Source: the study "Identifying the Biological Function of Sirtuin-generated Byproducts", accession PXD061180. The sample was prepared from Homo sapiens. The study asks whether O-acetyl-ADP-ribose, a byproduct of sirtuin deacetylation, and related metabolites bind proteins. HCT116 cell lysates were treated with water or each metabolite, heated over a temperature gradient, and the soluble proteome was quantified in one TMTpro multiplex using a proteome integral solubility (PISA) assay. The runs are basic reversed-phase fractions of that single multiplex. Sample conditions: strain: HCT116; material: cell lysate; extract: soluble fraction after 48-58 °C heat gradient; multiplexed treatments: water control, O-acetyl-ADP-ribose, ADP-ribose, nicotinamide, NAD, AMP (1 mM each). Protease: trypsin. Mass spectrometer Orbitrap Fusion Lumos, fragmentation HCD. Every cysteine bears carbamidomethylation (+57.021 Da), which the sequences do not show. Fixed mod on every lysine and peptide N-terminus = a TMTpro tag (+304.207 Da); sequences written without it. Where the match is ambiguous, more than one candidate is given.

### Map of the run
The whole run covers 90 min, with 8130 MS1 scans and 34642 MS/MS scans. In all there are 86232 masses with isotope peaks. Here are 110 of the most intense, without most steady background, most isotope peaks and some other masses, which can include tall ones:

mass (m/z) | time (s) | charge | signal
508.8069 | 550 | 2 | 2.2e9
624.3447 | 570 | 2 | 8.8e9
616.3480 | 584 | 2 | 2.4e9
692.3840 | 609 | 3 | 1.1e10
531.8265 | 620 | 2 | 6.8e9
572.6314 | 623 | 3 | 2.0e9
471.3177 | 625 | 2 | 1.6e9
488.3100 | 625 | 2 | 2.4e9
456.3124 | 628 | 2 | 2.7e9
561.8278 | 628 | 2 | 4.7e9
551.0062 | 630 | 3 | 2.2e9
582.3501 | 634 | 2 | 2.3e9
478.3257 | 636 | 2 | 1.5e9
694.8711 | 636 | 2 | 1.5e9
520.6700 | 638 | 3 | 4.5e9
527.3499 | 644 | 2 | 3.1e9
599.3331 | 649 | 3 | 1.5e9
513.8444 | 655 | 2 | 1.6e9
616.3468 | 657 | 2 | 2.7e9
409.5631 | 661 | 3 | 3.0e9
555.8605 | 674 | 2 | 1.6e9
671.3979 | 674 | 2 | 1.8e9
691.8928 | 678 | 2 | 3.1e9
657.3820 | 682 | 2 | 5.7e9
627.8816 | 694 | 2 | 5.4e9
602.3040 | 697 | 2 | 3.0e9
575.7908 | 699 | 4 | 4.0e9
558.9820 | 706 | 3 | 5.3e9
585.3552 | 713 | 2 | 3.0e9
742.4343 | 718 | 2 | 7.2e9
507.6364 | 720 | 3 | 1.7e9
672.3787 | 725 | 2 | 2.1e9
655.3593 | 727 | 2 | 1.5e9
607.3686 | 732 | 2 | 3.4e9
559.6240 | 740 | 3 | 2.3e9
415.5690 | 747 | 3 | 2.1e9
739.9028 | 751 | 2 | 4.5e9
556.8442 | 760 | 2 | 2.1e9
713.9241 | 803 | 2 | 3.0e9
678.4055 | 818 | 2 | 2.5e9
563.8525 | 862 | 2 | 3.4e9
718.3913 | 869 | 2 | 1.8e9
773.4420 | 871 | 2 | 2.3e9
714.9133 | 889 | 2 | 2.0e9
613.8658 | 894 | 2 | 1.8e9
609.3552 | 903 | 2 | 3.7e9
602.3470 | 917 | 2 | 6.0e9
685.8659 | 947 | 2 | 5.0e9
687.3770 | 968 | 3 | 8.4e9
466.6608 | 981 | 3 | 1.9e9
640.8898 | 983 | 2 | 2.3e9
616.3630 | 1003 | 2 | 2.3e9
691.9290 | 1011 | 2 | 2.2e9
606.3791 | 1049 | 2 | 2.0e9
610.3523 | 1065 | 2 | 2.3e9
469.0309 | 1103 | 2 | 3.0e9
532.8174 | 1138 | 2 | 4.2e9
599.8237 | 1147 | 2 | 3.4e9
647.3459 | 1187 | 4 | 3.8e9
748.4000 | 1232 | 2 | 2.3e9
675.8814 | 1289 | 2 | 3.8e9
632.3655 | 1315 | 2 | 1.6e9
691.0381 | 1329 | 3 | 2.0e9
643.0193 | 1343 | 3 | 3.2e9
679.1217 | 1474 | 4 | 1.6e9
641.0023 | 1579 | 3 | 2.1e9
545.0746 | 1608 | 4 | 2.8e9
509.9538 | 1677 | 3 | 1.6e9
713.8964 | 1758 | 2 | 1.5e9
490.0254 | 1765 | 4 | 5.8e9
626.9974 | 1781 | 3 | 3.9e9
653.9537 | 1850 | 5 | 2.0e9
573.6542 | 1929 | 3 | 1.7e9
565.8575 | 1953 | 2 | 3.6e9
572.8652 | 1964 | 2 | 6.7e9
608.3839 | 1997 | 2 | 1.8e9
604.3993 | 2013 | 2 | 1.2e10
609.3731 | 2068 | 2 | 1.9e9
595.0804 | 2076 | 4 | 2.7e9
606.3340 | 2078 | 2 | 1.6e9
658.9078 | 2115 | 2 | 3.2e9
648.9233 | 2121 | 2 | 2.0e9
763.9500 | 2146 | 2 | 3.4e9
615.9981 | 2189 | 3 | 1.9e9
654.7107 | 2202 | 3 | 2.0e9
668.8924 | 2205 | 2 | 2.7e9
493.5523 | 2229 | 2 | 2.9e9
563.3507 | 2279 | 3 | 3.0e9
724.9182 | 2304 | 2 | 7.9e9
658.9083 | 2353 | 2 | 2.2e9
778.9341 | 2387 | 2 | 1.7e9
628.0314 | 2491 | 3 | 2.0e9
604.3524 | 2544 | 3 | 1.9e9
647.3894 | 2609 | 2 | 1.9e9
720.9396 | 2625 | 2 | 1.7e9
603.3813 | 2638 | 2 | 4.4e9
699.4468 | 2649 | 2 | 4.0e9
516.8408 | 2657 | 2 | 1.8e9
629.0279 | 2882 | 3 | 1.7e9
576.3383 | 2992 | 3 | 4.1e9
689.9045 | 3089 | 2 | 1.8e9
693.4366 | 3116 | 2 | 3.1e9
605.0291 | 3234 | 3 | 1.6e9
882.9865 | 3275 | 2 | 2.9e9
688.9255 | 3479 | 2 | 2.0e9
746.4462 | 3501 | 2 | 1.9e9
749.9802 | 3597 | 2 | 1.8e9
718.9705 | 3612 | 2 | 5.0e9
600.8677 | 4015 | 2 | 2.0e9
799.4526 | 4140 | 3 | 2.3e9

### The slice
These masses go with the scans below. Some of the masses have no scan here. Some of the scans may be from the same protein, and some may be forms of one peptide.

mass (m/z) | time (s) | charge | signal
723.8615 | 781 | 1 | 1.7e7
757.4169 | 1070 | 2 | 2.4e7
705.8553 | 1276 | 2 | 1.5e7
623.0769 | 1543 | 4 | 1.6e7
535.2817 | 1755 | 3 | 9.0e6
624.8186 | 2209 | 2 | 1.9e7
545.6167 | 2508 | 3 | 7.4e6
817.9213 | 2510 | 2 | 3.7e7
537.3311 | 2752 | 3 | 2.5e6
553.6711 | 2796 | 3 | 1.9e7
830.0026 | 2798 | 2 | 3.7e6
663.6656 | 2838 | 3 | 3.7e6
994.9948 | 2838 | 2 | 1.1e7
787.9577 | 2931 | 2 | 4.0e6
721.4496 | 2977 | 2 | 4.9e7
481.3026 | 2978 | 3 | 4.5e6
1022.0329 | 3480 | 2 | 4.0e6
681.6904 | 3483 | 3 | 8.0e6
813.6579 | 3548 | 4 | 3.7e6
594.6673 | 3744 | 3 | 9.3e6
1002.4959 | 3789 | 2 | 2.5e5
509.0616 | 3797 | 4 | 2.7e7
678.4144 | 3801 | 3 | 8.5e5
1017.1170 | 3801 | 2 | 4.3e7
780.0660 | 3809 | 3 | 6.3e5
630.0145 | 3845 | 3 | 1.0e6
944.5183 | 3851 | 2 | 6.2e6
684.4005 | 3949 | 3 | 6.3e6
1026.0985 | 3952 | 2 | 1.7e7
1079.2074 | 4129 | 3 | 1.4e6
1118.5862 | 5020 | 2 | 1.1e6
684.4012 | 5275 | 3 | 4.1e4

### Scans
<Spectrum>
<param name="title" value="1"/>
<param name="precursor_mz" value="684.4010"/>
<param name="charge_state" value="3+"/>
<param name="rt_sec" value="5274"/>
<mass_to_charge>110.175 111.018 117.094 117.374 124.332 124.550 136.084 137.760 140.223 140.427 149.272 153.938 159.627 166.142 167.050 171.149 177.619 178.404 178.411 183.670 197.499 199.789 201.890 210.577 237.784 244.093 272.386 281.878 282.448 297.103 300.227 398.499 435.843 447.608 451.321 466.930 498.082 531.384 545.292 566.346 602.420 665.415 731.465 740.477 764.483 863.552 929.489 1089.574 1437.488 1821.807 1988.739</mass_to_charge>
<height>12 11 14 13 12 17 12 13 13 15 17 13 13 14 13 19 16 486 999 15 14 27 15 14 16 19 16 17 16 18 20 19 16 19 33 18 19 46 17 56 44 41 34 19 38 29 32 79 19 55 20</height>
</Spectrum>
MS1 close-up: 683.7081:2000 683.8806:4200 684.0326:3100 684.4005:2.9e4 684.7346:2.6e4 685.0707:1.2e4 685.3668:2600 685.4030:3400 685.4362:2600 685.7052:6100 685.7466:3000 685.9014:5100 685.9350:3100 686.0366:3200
Peak labels:
y1 451.321
b2 531.384
y2 566.346
b3 602.420
y3 665.415
b4 731.465
y4 764.483
y5 863.552
b7 1089.574
Interpretation: LLAENEDVVVVDK
Conf.: 99%
Other possibilities: none found
Protein: Pseudouridylate synthase RPUSD2 (RPUSD2, Q8IZ73)

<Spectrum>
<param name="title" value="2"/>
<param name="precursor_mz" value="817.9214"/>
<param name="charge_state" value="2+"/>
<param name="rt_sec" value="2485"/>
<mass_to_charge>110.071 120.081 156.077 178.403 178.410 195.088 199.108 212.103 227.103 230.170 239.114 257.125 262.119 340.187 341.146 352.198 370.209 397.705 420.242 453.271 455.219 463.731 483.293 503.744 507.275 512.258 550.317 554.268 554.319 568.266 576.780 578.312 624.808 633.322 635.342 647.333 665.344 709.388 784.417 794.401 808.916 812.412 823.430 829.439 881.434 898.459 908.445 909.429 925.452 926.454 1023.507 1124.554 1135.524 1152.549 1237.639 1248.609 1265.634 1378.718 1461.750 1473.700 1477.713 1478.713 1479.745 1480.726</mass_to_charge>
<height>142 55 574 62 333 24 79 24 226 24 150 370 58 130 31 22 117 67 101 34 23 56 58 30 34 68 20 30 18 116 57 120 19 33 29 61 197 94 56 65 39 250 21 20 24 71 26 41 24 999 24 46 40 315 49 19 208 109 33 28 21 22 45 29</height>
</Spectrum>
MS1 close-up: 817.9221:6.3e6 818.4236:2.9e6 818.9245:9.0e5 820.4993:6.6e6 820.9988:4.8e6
Peak labels:
imm(H) 110.071
imm(F) 120.081
y1 156.077
int(PE-CO) 199.108
int(NP) 212.103
int(PE) 227.103
y2-H2O 239.114
y2 257.125
int(FN) 262.119
int(PEL) 340.187
int(NPE) 341.146
y3-H2O 352.198
y3 370.209
b1 420.242
int(PELL) 453.271
y4 483.293
b2 507.275
a3 550.317
int(PELLT) 554.319
b3 578.312
b4-H2O 647.333
b4 665.344
y6 709.388
a5 784.417
b5-H2O 794.401
precursor-H2O(2+) 808.916
b5 812.412
y7 823.430
a6 898.459
b6-H2O 908.445
b6-NH3 909.429
b6 926.454
b7 1023.507
a8 1124.554
b8-NH3 1135.524
b8 1152.549
a9 1237.639
b9-NH3 1248.609
b9 1265.634
b10 1378.718
b11-H2O 1461.750
Interpretation: DSASFNPELLTH
Conf.: 99%
Other possibilities: none found
Protein: Peroxisomal acyl-coenzyme A oxidase 1 (ACOX1, Q15067)

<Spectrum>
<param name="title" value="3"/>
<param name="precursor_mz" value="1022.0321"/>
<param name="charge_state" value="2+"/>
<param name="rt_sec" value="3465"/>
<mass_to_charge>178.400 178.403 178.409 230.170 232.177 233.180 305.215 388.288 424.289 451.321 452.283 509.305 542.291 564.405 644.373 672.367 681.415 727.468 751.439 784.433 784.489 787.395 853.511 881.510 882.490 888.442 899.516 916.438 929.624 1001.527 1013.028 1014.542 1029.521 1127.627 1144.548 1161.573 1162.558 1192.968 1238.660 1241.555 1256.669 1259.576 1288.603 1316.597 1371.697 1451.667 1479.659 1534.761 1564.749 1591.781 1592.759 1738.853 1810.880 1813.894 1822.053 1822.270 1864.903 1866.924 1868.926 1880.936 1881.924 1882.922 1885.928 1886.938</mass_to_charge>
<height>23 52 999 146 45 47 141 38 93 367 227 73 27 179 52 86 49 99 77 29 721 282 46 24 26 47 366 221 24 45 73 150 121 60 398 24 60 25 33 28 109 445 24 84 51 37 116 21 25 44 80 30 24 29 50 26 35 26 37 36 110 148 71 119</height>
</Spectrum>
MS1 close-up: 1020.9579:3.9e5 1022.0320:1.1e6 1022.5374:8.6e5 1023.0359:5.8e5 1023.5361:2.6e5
Peak labels:
cleaved tag 305.215
a1 424.289
y1 451.321
b1 452.283
b2 509.305
y2 564.405
a3 644.373
b3 672.367
y3 727.468
y4 784.489
b4 787.395
y5-NH3 882.490
a5 888.442
y5 899.516
b5 916.438
a6 1001.527
precursor-H2O(2+) 1013.028
y6 1014.542
b6 1029.521
y7 1127.627
b7 1144.548
y8-H2O 1238.660
b8-H2O 1241.555
y8 1256.669
b8 1259.576
a9 1288.603
b9 1316.597
y9 1371.697
a10 1451.667
b10 1479.659
y10 1534.761
y11 1591.781
Interpretation: FGYDEIDN(deam)GYLK
Conf.: 99%
Other possibilities: none found
Protein: Peroxisomal acyl-coenzyme A oxidase 1 (ACOX1, Q15067)

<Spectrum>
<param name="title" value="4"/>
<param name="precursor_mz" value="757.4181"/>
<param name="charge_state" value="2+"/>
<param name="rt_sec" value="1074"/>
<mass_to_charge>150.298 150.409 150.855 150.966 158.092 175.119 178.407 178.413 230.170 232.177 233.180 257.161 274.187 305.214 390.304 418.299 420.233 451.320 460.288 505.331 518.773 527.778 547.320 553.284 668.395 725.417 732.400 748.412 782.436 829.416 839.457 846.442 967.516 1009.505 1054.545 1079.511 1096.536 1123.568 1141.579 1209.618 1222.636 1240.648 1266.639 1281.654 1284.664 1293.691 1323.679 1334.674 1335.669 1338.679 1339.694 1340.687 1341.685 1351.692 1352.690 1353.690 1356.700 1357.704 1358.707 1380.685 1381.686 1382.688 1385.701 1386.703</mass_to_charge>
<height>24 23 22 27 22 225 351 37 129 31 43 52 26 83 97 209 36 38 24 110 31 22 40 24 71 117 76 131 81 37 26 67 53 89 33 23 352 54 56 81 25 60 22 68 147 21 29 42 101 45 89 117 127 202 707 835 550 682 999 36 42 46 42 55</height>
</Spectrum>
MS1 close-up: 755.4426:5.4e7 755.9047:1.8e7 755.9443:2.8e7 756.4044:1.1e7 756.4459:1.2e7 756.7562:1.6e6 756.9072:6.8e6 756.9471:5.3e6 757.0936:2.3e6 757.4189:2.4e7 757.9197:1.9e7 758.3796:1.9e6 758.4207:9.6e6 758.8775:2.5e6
Peak labels:
y1-NH3 158.092
y1 175.119
y2-NH3 257.161
y2 274.187
cleaved tag 305.214
a1 390.304
b1 418.299
y4 460.288
b2 505.331
y5 547.320
b3 668.395
y7 732.400
precursor-H2O(2+) 748.412
b4 782.436
y8-NH3 829.416
b5 839.457
y8 846.442
b6 967.516
y9 1009.505
b7 1054.545
y10-NH3 1079.511
y10 1096.536
b8-H2O 1123.568
b8 1141.579
b9-H2O 1222.636
b9 1240.648
Interpretation: LSYNGQSSVVR
Conf.: 99%
Other possibilities: none found
Protein: Pseudouridylate synthase RPUSD2 (RPUSD2, Q8IZ73)

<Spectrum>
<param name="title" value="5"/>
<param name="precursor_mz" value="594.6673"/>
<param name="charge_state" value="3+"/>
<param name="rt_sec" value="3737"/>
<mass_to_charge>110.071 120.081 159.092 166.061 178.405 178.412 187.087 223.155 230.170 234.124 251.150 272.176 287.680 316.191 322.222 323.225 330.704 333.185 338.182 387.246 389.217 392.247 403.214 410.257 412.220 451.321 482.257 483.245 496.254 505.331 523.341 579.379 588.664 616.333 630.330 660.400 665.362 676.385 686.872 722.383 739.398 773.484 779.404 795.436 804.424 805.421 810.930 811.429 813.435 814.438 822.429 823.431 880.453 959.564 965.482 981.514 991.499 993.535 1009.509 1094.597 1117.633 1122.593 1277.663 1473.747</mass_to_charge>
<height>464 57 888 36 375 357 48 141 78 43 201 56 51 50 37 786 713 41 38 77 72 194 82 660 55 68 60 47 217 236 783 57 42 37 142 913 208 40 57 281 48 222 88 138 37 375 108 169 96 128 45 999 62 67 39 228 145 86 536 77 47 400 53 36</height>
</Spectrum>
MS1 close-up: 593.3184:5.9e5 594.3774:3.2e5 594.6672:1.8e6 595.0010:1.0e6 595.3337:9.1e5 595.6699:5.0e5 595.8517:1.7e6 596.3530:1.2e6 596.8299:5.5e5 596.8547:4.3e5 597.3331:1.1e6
Peak labels: -
Interpretation: unassigned

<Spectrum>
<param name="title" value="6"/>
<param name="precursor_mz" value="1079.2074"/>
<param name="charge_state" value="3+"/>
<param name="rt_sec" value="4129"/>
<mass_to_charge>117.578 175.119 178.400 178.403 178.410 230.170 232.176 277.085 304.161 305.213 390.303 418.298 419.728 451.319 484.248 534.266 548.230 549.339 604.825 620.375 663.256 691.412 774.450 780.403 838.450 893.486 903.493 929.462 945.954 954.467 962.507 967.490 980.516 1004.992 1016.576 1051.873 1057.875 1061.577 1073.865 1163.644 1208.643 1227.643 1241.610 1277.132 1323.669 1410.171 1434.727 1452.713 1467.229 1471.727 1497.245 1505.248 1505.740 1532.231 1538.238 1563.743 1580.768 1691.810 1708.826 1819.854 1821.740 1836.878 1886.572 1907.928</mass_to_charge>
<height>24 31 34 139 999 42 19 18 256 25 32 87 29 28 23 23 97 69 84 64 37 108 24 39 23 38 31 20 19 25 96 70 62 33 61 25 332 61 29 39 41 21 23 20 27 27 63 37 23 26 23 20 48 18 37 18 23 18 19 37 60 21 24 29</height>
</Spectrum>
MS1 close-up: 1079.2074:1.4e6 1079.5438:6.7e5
Peak labels:
y1 175.119
y2 304.161
cleaved tag 305.213
a1 390.303
b1 418.298
y4 548.230
b2 549.339
y7(2+) 604.825
b3 620.375
y5 663.256
b4 691.412
b5-CH4SO 774.450
b5 838.450
b6-CH4SO 903.493
y13-NH3(2+) 945.954
y13(2+) 954.467
b6 967.490
y14(2+) 1004.992
b7-CH4SO 1016.576
precursor-CH4SO(3+) 1057.875
b8-CH4SO 1163.644
y7 1208.643
b8 1227.643
y8 1323.669
y9 1452.713
y10-NH3 1563.743
y10 1580.768
y11-NH3 1691.810
y11 1708.826
y12-NH3 1819.854
y12 1836.878
y13 1907.928
Interpretation: LMAAM(ox)EIFTAQQQEDIKDEDER
Conf.: 99%
Other possibilities: none found
Protein: FAS-associated factor 1 (FAF1, Q9UNN5)

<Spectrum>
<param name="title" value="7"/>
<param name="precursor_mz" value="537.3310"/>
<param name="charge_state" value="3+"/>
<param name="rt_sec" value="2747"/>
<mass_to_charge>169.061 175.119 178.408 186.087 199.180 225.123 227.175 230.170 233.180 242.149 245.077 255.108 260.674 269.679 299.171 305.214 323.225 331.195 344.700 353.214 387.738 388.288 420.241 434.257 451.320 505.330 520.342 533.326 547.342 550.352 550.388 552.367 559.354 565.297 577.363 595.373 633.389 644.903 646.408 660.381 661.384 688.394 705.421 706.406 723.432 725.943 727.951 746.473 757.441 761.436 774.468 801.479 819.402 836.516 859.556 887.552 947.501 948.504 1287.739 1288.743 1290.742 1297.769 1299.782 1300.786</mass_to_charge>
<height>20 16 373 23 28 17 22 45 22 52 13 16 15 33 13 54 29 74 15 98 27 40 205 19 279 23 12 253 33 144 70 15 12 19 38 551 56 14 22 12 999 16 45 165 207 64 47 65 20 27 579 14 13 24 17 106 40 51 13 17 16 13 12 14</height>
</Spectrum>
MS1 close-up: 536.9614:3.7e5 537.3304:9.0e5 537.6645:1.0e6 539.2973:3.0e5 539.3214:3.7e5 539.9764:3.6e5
Peak labels:
int(QG) 186.087
int(LL-CO) 199.180
int(LL) 227.175
int(LQ) 242.149
y2-H2O(2+) 260.674
y2(2+) 269.679
int(LQG) 299.171
cleaved tag 305.214
y4-H2O(2+) 353.214
b1 420.241
y1 451.320
a2 505.330
y2-H2O 520.342
b2 533.326
y3-H2O 577.363
y3 595.373
a3 633.389
b3 661.384
y4-H2O 705.421
y4-NH3 706.406
y4 723.432
a4 746.473
b4-NH3 757.441
b4 774.468
y5 836.516
a5 859.556
b5 887.552
Interpretation: DLQLLQGSK
Conf.: 99%
Other possibilities: none found
Protein: Fanconi anemia group I protein (FANCI, Q9NVI1)

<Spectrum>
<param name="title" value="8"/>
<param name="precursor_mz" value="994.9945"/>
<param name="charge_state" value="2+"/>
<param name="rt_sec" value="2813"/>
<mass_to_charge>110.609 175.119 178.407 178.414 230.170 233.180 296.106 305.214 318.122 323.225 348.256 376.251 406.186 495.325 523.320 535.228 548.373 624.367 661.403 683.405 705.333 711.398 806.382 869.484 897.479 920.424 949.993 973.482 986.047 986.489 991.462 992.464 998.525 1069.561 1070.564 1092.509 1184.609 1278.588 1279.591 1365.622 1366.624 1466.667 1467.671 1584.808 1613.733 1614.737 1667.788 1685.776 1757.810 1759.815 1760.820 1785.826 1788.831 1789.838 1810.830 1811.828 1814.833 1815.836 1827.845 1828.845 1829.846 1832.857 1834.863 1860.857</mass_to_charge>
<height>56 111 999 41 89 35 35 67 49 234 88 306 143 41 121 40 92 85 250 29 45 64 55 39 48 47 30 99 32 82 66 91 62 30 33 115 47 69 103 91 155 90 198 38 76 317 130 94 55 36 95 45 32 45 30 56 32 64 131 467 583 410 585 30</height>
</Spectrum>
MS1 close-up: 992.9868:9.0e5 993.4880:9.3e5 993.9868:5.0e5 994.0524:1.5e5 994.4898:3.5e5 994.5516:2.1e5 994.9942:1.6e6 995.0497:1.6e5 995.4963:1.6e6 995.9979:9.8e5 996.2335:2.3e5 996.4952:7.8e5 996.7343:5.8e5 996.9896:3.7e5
Peak labels:
y1 175.119
cleaved tag 305.214
y2-NH3 318.122
a1 348.256
b1 376.251
y3 406.186
a2 495.325
b2 523.320
y4 535.228
b3 624.367
a4 683.405
y6 705.333
b4 711.398
y7 806.382
a5 869.484
b5 897.479
y8 920.424
y9 991.462
b6 998.525
b7 1069.561
b7 13C 1070.564
y10 1092.509
y11 1278.588
y11 13C 1279.591
y12 1365.622
y13 1466.667
y14 1613.733
Interpretation: AFTSWTANTGIEACR
Conf.: 99%
Other possibilities: none found
Protein: Peroxisomal acyl-coenzyme A oxidase 1 (ACOX1, Q15067)

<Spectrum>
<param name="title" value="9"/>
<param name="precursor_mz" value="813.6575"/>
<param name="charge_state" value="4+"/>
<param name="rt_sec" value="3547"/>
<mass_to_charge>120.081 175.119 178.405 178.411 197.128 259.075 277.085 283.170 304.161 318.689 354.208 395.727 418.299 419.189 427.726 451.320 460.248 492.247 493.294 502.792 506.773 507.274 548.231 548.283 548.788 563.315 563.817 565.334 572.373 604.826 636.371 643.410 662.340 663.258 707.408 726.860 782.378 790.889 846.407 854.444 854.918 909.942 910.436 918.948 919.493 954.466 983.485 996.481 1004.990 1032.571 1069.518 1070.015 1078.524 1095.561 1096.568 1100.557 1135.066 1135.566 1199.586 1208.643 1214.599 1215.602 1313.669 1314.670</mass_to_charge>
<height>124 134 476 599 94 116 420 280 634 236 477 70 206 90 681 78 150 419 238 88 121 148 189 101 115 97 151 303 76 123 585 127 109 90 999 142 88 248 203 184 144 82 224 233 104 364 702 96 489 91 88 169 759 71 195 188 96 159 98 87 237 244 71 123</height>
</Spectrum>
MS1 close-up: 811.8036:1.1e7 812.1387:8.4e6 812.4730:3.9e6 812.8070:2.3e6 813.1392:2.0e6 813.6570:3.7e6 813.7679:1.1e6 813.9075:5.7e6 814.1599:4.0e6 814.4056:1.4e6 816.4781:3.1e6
Compared with scan 6, this peptide measures about 16.00 Da heavier. The peaks in common include scan 6's y1, y2, y4, y5, y7, y7(2+), y13(2+) and y14(2+). Shifted by that mass: scan 6's b2 to 565.334, b3 to 636.371, b4 to 707.408, b5 to 854.444, b6 to 983.485.
Peak labels:
imm(F) 120.081
y1 175.119
int(M(ox)E-H2O) 259.075
int(M(ox)E) 277.085
y2 304.161
b1 418.299
y3 419.189
y4 548.231
y6(2+) 548.283
y6(2+) 13C 548.788
b2 565.334
b3-CH4SO 572.373
y7(2+) 604.826
b3 636.371
b4-CH4SO 643.410
y8(2+) 662.340
y5 663.258
b4 707.408
y9(2+) 726.860
y10-NH3(2+) 782.378
y10(2+) 790.889
y11-NH3(2+) 846.407
b5 854.444
y11(2+) 854.918
y12-H2O(2+) 909.942
y12-NH3(2+) 910.436
y12(2+) 918.948
b6-CH4SO 919.493
y13(2+) 954.466
b6 983.485
y14-NH3(2+) 996.481
y14(2+) 1004.990
b7-CH4SO 1032.571
y15-H2O(2+) 1069.518
y15-NH3(2+) 1070.015
y15(2+) 1078.524
y6 1095.561
b7 1096.568
y16(2+) 1135.066
y16(2+) 13C 1135.566
y17(2+) 1199.586
y7 1208.643
Interpretation: LM(ox)AAM(ox)EIFTAQQQEDIKDEDER
Conf.: 99%
Other possibilities: none found
Protein: FAS-associated factor 1 (FAF1, Q9UNN5)

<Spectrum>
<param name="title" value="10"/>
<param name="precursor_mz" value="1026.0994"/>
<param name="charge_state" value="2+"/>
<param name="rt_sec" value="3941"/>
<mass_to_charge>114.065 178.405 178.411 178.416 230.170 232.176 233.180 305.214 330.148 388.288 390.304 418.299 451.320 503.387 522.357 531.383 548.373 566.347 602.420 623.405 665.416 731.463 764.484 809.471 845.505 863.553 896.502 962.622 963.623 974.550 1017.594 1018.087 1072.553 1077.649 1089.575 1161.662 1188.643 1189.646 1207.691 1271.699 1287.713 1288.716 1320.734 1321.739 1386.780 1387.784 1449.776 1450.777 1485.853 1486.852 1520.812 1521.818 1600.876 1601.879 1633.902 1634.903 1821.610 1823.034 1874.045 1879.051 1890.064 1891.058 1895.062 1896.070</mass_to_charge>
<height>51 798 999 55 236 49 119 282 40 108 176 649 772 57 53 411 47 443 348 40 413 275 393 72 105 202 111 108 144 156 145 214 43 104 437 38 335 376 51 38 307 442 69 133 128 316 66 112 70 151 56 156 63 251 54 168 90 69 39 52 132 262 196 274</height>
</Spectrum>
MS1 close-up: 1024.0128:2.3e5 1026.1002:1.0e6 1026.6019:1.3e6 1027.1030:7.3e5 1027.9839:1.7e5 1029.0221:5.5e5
Same neutral mass as scan 1, in a different charge state, but 22 min earlier. The peaks in common include that scan's b3, b4, b7, y1, y2, y3, y4 and y5.
Peak labels:
cleaved tag 305.214
a1 390.304
b1 418.299
y1 451.320
a2 503.387
b2 531.383
y2 566.347
b3 602.420
y3 665.416
b4 731.463
y4 764.484
b5 845.505
y5 863.553
y6 962.622
b6 974.550
precursor-NH3(2+) 1017.594
precursor-NH3(2+) 13C 1018.087
b7-NH3 1072.553
y7 1077.649
b7 1089.575
b8 1188.643
b8 13C 1189.646
b9 1287.713
b9 13C 1288.716
y9 1320.734
b10 1386.780
y10 1449.776
y10 13C 1450.777
b11 1485.853
y11 1520.812
b12 1600.876
y12 1633.902
Interpretation: LLAENEDVVVVDK
Conf.: 99%
Other possibilities: none found
Protein: Pseudouridylate synthase RPUSD2 (RPUSD2, Q8IZ73)

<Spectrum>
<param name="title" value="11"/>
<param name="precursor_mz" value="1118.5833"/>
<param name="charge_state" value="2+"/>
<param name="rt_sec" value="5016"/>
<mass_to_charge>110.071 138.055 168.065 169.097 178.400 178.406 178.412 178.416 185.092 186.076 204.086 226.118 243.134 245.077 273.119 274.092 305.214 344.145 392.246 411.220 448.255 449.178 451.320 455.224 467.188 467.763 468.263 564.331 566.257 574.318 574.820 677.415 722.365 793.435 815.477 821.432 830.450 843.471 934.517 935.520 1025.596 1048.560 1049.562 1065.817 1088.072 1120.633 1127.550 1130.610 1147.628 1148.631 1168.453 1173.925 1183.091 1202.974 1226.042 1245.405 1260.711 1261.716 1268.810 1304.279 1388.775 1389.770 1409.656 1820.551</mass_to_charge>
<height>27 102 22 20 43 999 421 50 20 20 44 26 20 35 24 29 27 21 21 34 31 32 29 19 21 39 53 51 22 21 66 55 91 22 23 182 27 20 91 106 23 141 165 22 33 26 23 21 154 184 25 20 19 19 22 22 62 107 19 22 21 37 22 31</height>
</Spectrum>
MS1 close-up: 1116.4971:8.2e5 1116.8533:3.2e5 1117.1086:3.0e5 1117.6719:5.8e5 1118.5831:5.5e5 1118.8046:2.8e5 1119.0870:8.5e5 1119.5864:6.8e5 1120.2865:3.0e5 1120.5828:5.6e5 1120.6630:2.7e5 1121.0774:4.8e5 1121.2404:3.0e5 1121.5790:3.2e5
Peak labels:
y2-H2O 243.134
cleaved tag 305.214
b1 392.246
b4 722.365
a5 793.435
b5 821.432
b6 934.517
b6 13C 935.520
b7 1048.560
b7 13C 1049.562
b8-NH3 1130.610
b8 1147.628
b8 13C 1148.631
b9 1260.711
b10 1388.775
Interpretation: SSNEVLNVIQGNTTVDEL
Conf.: 90%
Other possibilities: none found
Protein: FAS-associated factor 1 (FAF1, Q9UNN5)

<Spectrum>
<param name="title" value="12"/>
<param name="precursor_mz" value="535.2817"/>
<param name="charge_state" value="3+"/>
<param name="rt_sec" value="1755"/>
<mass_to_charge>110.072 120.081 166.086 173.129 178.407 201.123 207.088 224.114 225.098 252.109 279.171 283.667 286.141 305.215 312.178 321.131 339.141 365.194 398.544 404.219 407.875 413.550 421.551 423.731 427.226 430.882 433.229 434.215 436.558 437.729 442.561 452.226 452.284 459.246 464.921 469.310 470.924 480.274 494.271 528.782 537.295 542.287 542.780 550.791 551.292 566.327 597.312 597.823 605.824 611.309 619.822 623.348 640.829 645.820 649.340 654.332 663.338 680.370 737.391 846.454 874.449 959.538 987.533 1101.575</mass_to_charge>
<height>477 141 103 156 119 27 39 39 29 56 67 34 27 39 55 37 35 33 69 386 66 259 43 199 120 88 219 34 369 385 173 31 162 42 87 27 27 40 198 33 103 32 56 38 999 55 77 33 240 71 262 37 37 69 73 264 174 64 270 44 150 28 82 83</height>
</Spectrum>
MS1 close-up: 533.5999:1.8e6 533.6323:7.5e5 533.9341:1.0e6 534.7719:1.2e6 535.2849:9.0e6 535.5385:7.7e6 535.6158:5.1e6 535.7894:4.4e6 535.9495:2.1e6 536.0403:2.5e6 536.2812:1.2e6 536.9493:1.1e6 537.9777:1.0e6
Peak labels:
imm(H) 110.072
imm(F) 120.081
y1 166.086
int(SI-CO) 173.129
int(SI) 201.123
int(HS-H2O) 207.088
int(NH-CO) 224.114
int(HS) 225.098
int(NH) 252.109
y2 279.171
cleaved tag 305.215
int(NHS-H2O) 321.131
int(NHS) 339.141
int(HIN) 365.194
b6(2+) 437.729
int(INHS) 452.226
b1 452.284
b7(2+) 494.271
b8-H2O(2+) 542.287
b8-NH3(2+) 542.780
b8(2+) 551.292
b2 566.327
b9-NH3(2+) 611.309
b9(2+) 619.822
b3 623.348
b10-H2O(2+) 654.332
b10(2+) 663.338
b4 680.370
b5 737.391
a6 846.454
b6 874.449
a7 959.538
b7 987.533
b8 1101.575
Interpretation: FNGGGHINHSIF
Conf.: 99%
Other possibilities: none found
Protein: Superoxide dismutase [Mn], mitochondrial (SOD2, P04179)

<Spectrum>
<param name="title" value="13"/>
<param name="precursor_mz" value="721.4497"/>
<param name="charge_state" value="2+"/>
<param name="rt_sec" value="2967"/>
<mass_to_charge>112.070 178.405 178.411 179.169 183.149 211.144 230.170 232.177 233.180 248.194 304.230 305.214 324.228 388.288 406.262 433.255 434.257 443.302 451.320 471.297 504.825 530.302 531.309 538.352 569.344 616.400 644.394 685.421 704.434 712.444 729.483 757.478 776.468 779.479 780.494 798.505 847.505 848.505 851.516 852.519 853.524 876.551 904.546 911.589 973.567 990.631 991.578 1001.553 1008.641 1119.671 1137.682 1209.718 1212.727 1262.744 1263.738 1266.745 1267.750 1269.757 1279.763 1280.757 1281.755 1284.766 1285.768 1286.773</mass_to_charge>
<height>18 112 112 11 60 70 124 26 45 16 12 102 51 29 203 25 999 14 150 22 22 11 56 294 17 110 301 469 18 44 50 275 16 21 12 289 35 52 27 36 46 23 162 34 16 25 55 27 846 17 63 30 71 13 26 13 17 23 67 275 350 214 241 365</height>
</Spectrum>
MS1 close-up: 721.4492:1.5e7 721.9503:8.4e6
Peak labels:
int(PI-CO) 183.149
int(PI) 211.144
cleaved tag 305.214
int(PII) 324.228
a1 406.262
b1 434.257
y1 451.320
int(PIIF) 471.297
y6(2+) 504.825
b2 531.309
y2 538.352
a3 616.400
b3 644.394
y3 685.421
precursor-H2O(2+) 712.444
a4 729.483
b4 757.478
y4-H2O 780.494
y4 798.505
a5 876.551
b5 904.546
y5 911.589
b6-H2O 973.567
y6-H2O 990.631
b6 991.578
y6 1008.641
Interpretation: EPIIFSK
Conf.: 99%
Other possibilities: none found
Protein: Oxaloacetate tautomerase FAHD2A, mitochondrial (FAHD2A, Q96GK7) (or a close relative)

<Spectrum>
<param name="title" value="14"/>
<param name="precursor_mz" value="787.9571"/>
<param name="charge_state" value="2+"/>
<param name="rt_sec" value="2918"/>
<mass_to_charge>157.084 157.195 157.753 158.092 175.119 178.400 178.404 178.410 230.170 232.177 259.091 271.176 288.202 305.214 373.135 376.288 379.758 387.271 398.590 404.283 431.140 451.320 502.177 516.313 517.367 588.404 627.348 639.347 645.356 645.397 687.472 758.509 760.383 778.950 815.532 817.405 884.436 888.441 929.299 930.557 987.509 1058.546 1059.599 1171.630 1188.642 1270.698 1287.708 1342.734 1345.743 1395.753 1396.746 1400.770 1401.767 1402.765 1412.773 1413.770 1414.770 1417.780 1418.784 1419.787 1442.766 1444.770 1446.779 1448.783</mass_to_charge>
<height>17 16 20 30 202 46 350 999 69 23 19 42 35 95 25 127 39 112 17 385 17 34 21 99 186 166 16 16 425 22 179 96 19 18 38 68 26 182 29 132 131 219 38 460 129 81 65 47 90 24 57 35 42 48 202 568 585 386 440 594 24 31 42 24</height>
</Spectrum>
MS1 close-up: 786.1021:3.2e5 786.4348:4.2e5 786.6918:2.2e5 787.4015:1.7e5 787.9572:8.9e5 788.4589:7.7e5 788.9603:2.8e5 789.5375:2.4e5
Peak labels:
y1-NH3 158.092
y1 175.119
int(EE) 259.091
y2-NH3 271.176
y2 288.202
cleaved tag 305.214
int(AGDE) 373.135
a1 376.288
y3 387.271
b1 404.283
int(GDEE) 431.140
y4 516.313
b2 517.367
b3 588.404
y5-H2O 627.348
y5 645.356
b4 687.472
b5 758.509
y6 760.383
precursor-H2O(2+) 778.950
b6 815.532
y7 817.405
y8 888.441
b7 930.557
y9 987.509
y10 1058.546
b8 1059.599
y11 1171.630
b9 1188.642
b10 1287.708
Interpretation: VLAVAGDEEVIR
Conf.: 99%
Other possibilities: none found
Protein: p21-activated protein kinase-interacting protein 1 (PAK1IP1, Q9NWT1)

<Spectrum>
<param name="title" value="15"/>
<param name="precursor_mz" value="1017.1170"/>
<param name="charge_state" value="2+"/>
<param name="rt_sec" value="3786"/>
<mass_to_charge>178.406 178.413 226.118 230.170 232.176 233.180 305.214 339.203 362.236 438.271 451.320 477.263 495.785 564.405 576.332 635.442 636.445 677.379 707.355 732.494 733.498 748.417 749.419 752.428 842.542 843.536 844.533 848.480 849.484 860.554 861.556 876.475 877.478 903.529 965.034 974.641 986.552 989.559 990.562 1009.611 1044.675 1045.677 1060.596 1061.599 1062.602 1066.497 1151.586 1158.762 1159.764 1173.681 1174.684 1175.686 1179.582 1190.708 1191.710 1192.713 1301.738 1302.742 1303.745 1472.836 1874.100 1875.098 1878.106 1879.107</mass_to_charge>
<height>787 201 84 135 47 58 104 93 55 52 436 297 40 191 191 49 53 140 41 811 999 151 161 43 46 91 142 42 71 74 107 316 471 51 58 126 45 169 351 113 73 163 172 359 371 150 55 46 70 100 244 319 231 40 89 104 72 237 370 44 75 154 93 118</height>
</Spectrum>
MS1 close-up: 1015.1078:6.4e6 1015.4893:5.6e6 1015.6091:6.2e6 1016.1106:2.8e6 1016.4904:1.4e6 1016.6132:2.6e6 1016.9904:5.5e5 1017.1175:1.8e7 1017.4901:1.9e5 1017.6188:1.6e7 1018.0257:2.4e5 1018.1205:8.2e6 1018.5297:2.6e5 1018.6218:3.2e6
Peak labels:
cleaved tag 305.214
int(LQP) 339.203
b1 362.236
y1 451.320
b2 477.263
y2 564.405
b3 576.332
y3 635.442
b4 677.379
y4 732.494
b5 748.417
a6 848.480
y5 860.554
b6 876.475
b7 989.559
y7 1044.675
b8 1060.596
b9 1173.681
b10 1301.738
Interpretation: GDVTAQIALQPALK
Conf.: 99%
Other possibilities: none found
Protein: Superoxide dismutase [Mn], mitochondrial (SOD2, P04179)

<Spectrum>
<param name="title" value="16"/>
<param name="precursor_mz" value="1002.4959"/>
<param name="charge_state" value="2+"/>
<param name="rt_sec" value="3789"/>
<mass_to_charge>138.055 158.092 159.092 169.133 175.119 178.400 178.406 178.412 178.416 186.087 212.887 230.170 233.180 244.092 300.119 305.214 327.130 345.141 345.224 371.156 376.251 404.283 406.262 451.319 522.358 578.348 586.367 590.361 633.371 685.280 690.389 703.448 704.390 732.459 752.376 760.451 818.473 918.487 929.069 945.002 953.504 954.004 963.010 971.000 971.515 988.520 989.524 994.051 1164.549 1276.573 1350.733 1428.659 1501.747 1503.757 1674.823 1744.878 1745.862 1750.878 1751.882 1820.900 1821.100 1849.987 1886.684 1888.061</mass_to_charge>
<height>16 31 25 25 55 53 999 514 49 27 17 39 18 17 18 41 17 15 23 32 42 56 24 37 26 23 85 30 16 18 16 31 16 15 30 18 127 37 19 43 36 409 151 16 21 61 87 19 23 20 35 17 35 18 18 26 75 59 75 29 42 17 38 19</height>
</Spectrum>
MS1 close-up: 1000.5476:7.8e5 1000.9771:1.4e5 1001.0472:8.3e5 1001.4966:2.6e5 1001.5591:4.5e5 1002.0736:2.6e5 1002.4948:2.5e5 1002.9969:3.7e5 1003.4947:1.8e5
Peak labels: -
Interpretation: no peptide assigned

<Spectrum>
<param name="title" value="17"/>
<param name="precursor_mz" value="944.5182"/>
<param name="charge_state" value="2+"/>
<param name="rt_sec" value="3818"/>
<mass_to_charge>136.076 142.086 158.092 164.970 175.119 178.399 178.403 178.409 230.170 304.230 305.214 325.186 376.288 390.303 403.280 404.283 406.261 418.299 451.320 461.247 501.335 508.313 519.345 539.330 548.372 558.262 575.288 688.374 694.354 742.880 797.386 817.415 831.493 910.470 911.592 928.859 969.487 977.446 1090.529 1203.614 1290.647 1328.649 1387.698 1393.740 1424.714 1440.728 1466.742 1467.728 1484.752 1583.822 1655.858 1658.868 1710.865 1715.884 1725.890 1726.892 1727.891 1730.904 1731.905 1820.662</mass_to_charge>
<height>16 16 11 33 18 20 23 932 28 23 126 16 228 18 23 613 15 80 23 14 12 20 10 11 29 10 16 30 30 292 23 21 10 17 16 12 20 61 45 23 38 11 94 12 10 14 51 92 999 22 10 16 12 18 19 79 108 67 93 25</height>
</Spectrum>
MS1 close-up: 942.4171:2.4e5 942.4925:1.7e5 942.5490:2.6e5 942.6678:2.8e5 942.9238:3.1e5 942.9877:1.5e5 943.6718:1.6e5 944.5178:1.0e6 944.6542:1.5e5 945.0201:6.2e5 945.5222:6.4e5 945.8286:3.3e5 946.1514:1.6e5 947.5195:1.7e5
Peak labels:
y1-NH3 158.092
y1 175.119
cleaved tag 305.214
a1 376.288
b1 404.283
y4 461.247
b2 501.335
int(PPSLL) 508.313
y5-NH3 558.262
y5 575.288
y6 688.374
y12(2+) 694.354
y13(2+) 742.880
y7 817.415
b6 911.592
y8 977.446
y9 1090.529
y10 1203.614
y11 1290.647
y12 1387.698
y13-H2O 1466.742
y13-NH3 1467.728
y13 1484.752
Interpretation: VPPSLLCEINTNAR
Conf.: 99%
Other possibilities: none found
Protein: p21-activated protein kinase-interacting protein 1 (PAK1IP1, Q9NWT1)

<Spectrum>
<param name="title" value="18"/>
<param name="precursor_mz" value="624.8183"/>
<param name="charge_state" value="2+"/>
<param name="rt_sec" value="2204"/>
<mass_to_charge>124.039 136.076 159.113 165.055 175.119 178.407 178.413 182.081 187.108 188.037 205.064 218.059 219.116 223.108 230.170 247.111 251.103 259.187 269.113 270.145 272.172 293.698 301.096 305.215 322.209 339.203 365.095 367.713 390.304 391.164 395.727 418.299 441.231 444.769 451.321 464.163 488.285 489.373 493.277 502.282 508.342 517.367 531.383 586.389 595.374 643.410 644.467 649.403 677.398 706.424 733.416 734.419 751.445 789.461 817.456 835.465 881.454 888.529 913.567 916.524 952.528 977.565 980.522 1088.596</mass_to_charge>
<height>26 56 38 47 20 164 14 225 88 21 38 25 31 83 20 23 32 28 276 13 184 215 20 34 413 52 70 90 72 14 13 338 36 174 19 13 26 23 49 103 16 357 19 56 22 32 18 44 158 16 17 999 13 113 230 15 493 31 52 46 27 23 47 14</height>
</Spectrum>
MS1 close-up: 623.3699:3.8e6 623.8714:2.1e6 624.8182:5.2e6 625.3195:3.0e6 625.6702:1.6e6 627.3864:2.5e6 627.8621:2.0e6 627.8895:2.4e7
Peak labels:
imm(Y) 136.076
int(VS-CO) 159.113
y1 182.081
int(VS) 187.108
int(GM(ox)) 205.064
int(CG) 218.059
int(M(ox)V-CO) 219.116
int(M(ox)V) 247.111
y2-H2O 251.103
y2 269.113
cleaved tag 305.215
int(CGM(ox)) 365.095
a1 390.304
int(GM(ox)VS) 391.164
b1 418.299
int(VCGM(ox)) 464.163
a2 489.373
b2 517.367
a3 649.403
b3 677.398
a4 706.424
b4 734.419
b5-CH4SO 817.456
b5 881.454
b6-CH4SO 916.524
a6 952.528
b6 980.522
Interpretation: LVCGM(ox)VSY
Conf.: 99%
Other possibilities: none found
Protein: Peroxisomal acyl-coenzyme A oxidase 1 (ACOX1, Q15067)

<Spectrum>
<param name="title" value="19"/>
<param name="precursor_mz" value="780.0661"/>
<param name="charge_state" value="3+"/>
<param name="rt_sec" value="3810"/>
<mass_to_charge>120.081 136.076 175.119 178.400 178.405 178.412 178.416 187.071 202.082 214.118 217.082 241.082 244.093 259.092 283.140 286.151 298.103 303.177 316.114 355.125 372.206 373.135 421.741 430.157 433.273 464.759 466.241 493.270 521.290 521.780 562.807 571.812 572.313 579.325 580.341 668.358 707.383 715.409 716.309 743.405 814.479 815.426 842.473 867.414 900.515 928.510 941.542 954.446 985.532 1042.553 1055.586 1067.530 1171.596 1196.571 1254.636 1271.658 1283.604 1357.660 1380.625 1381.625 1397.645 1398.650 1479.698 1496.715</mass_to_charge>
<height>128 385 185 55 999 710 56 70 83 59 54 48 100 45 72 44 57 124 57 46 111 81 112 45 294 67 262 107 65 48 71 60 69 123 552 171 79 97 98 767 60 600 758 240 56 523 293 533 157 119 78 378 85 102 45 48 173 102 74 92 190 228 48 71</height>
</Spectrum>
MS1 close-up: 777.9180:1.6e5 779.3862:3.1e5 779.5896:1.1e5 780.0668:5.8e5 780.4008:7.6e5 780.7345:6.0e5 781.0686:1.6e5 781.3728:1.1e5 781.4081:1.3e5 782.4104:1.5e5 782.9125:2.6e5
Peak labels:
imm(F) 120.081
imm(Y) 136.076
y1 175.119
int(NS) 202.082
int(VN) 214.118
int(SE) 217.082
y2-NH3 286.151
y2 303.177
b1 433.273
y3 466.241
y4 579.325
b2 580.341
y5 707.383
a3 715.409
b3 743.405
a4 814.479
b4 842.473
y6 867.414
b5 941.542
y7 954.446
b6 1055.586
y8 1067.530
y9 1196.571
b8-NH3 1254.636
b8 1271.658
y10 1283.604
y11-NH3 1380.625
y11-NH3 13C 1381.625
y11 1397.645
y11 13C 1398.650
y12-NH3 1479.698
y12 1496.715
Interpretation: QFYVVNSELSCQLYQR
Conf.: 99%
Other possibilities: none found
Protein: Thymidylate synthase (TYMS, P04818)

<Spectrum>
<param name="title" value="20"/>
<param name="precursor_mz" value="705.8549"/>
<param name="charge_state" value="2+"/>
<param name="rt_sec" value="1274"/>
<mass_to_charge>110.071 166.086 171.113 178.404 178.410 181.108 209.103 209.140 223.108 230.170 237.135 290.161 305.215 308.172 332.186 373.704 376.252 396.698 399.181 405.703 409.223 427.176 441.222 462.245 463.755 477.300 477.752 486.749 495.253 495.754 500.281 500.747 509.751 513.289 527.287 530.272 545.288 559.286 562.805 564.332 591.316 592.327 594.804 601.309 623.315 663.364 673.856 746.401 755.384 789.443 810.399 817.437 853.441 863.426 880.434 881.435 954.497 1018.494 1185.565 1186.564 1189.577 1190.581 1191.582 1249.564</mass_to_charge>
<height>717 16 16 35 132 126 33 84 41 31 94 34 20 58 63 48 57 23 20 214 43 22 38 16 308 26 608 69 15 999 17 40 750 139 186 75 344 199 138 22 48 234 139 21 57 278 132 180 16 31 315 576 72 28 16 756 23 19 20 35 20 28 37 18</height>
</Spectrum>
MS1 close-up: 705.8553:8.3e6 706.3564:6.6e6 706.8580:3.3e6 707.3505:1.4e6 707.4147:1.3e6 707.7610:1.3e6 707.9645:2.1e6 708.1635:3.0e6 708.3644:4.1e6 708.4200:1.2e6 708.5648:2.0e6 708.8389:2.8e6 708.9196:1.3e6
Peak labels:
imm(H) 110.071
y1 166.086
int(VA) 171.113
int(AH-CO) 181.108
int(AH) 209.103
int(HV-CO) 209.140
y2 223.108
int(HV) 237.135
cleaved tag 305.215
int(AHV) 308.172
b1 376.252
int(AM(ox)AH) 427.176
b2 477.300
b7-H2O(2+) 500.747
b7(2+) 509.751
y5 530.272
b8(2+) 559.286
a3 564.332
b3 592.327
b9(2+) 594.804
y6 601.309
b10(2+) 623.315
b4 663.364
precursor-CH4SO(2+) 673.856
b5-CH4SO 746.401
y8-CH4SO 755.384
b5 810.399
b6-CH4SO 817.437
a6 853.441
b6-H2O 863.426
b6 881.435
b7-CH4SO 954.497
b7 1018.494
Interpretation: ATDAM(ox)AHVAGF
Conf.: 99%
Other possibilities: none found
Protein: Oxaloacetate tautomerase FAHD2A, mitochondrial (FAHD2A, Q96GK7) (or a close relative)

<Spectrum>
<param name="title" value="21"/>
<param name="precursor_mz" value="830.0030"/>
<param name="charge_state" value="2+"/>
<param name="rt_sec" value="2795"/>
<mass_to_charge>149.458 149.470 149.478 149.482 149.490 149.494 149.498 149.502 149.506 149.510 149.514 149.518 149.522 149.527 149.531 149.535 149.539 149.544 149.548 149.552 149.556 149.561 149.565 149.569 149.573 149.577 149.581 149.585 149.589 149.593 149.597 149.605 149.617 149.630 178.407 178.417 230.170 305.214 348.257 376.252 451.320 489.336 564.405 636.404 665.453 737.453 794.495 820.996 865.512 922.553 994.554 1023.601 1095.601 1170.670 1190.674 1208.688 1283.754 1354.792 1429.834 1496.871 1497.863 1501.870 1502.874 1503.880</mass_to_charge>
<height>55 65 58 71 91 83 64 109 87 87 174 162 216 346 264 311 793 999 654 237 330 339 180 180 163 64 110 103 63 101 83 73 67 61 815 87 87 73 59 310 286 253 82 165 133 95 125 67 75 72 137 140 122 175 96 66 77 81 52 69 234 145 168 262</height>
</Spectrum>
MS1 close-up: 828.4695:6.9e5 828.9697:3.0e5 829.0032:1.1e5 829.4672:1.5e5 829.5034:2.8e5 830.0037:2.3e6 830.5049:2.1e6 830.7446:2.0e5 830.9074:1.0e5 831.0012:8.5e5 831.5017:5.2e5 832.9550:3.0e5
Peak labels:
cleaved tag 305.214
a1 348.257
b1 376.252
y1 451.320
b2 489.336
y2 564.405
b3 636.404
y3 665.453
b4 737.453
y4 794.495
precursor-H2O(2+) 820.996
b5 865.512
y5 922.553
b6 994.554
y6 1023.601
b7 1095.601
y7 1170.670
b8-H2O 1190.674
b8 1208.688
y8 1283.754
Interpretation: AIFTQETIK
Conf.: 99%
Other possibilities: none found
Protein: TATA element modulatory factor (TMF1, P82094)

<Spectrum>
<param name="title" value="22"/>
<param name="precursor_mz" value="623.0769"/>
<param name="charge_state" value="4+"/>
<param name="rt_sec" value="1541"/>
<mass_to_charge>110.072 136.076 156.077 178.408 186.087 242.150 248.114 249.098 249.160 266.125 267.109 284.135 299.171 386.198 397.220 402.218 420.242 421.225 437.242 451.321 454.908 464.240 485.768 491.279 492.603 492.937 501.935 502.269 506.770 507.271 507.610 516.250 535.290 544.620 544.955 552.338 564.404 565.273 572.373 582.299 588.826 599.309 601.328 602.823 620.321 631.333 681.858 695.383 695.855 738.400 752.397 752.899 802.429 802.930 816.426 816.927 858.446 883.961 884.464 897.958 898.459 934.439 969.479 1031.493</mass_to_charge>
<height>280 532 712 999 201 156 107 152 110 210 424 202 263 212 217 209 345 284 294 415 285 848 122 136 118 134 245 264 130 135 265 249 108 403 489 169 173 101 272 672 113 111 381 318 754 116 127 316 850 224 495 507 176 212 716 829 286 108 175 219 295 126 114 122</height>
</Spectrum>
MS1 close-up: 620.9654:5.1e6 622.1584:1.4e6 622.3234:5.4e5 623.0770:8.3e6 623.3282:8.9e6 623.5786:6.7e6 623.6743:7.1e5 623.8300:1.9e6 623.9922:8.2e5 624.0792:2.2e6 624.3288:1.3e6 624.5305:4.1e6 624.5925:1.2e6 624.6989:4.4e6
Peak labels:
imm(H) 110.072
imm(Y) 136.076
y1 156.077
int(GQ) 186.087
int(LQ) 242.150
y2-H2O 266.125
y2-NH3 267.109
y2 284.135
int(LGQ) 299.171
y3 397.220
b8(3+) 402.218
b1 420.242
b9(3+) 421.225
b5(2+) 437.242
b10(3+) 464.240
b6(2+) 485.768
b2 491.279
b11(3+) 501.935
b11(3+) 13C 502.269
y4-H2O 507.271
b12(3+) 544.620
b12(3+) 13C 544.955
y5-NH3 565.273
y5 582.299
b8(2+) 602.823
b3 620.321
b9(2+) 631.333
y6 695.383
b10(2+) 695.855
b11(2+) 752.397
b11(2+) 13C 752.899
b12(2+) 816.426
b12(2+) 13C 816.927
y7 858.446
b13(2+) 897.958
b13(2+) 13C 898.459
y8-NH3 969.479
Interpretation: DAEPRPPHGELQYLGQIQH
Conf.: 99%
Other possibilities: none found
Protein: Thymidylate synthase (TYMS, P04818)

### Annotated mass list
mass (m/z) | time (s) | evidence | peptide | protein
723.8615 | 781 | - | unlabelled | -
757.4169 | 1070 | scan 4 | LSYNGQSSVVR | RPUSD2
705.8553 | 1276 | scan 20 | ATDAM(ox)AHVAGF | FAHD2A (or a close relative)
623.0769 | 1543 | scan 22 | DAEPRPPHGELQYLGQIQH | TYMS
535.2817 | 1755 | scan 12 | FNGGGHINHSIF | SOD2
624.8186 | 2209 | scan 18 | LVCGM(ox)VSY | ACOX1
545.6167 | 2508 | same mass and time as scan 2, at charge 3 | DSASFNPELLTH | ACOX1
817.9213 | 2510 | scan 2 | DSASFNPELLTH | ACOX1
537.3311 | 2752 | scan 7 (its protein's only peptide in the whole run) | DLQLLQGSK | FANCI (rests on one peptide)
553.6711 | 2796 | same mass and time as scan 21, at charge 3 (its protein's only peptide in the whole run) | AIFTQETIK | TMF1 (rests on one peptide)
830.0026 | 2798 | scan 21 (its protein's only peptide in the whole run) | AIFTQETIK | TMF1 (rests on one peptide)
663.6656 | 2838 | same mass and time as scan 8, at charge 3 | AFTSWTANTGIEACR | ACOX1
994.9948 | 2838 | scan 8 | AFTSWTANTGIEACR | ACOX1
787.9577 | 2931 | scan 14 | VLAVAGDEEVIR | PAK1IP1
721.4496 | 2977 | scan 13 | EPIIFSK | FAHD2A (or a close relative)
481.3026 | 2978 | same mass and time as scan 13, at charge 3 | EPIIFSK | FAHD2A (or a close relative)
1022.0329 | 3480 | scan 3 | FGYDEIDN(deam)GYLK | ACOX1
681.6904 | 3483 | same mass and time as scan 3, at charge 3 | FGYDEIDN(deam)GYLK | ACOX1
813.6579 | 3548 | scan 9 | LM(ox)AAM(ox)EIFTAQQQEDIKDEDER | FAF1
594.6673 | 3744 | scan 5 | unlabelled | -
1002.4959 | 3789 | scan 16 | unlabelled | -
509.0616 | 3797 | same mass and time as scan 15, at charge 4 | GDVTAQIALQPALK | SOD2
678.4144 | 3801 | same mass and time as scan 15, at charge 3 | GDVTAQIALQPALK | SOD2
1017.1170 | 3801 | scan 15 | GDVTAQIALQPALK | SOD2
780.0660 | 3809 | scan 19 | QFYVVNSELSCQLYQR | TYMS
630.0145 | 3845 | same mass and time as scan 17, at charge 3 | VPPSLLCEINTNAR | PAK1IP1
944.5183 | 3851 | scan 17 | VPPSLLCEINTNAR | PAK1IP1
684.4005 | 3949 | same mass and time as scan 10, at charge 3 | LLAENEDVVVVDK | RPUSD2
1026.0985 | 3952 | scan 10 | LLAENEDVVVVDK | RPUSD2
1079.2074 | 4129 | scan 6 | LMAAM(ox)EIFTAQQQEDIKDEDER | FAF1
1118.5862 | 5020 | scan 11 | SSNEVLNVIQGNTTVDEL | FAF1
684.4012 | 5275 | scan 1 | LLAENEDVVVVDK | RPUSD2

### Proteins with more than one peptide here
- Scans 1, 4 and 10: 2 peptides of Pseudouridylate synthase RPUSD2 (RPUSD2, Q8IZ73). These scans cover residues 225-237 and 351-361 of its 545 residues.
- Scans 2, 3, 8 and 18: 4 peptides of Peroxisomal acyl-coenzyme A oxidase 1 (ACOX1, Q15067). These scans cover residues 10-21, 230-241, 379-393 and 447-454 of its 660 residues.
- Scans 6, 9 and 11: 2 peptides of FAS-associated factor 1 (FAF1, Q9UNN5). These scans cover residues 459-476 and 480-501 of its 650 residues.
- Scans 12 and 15: 2 peptides of Superoxide dismutase [Mn], mitochondrial (SOD2, P04179). These scans cover residues 76-101 of its 222 residues.
- Scans 13 and 20: 2 peptides of Oxaloacetate tautomerase FAHD2A, mitochondrial (FAHD2A, Q96GK7). These scans cover residues 129-135 and 175-185 of its 314 residues. Each could also come from a close relative.
- Scans 14 and 17: 2 peptides of p21-activated protein kinase-interacting protein 1 (PAK1IP1, Q9NWT1). These scans cover residues 217-228 and 282-295 of its 392 residues.
- Scans 19 and 22: 2 peptides of Thymidylate synthase (TYMS, P04818). These scans cover residues 21-39 and 200-215 of its 313 residues.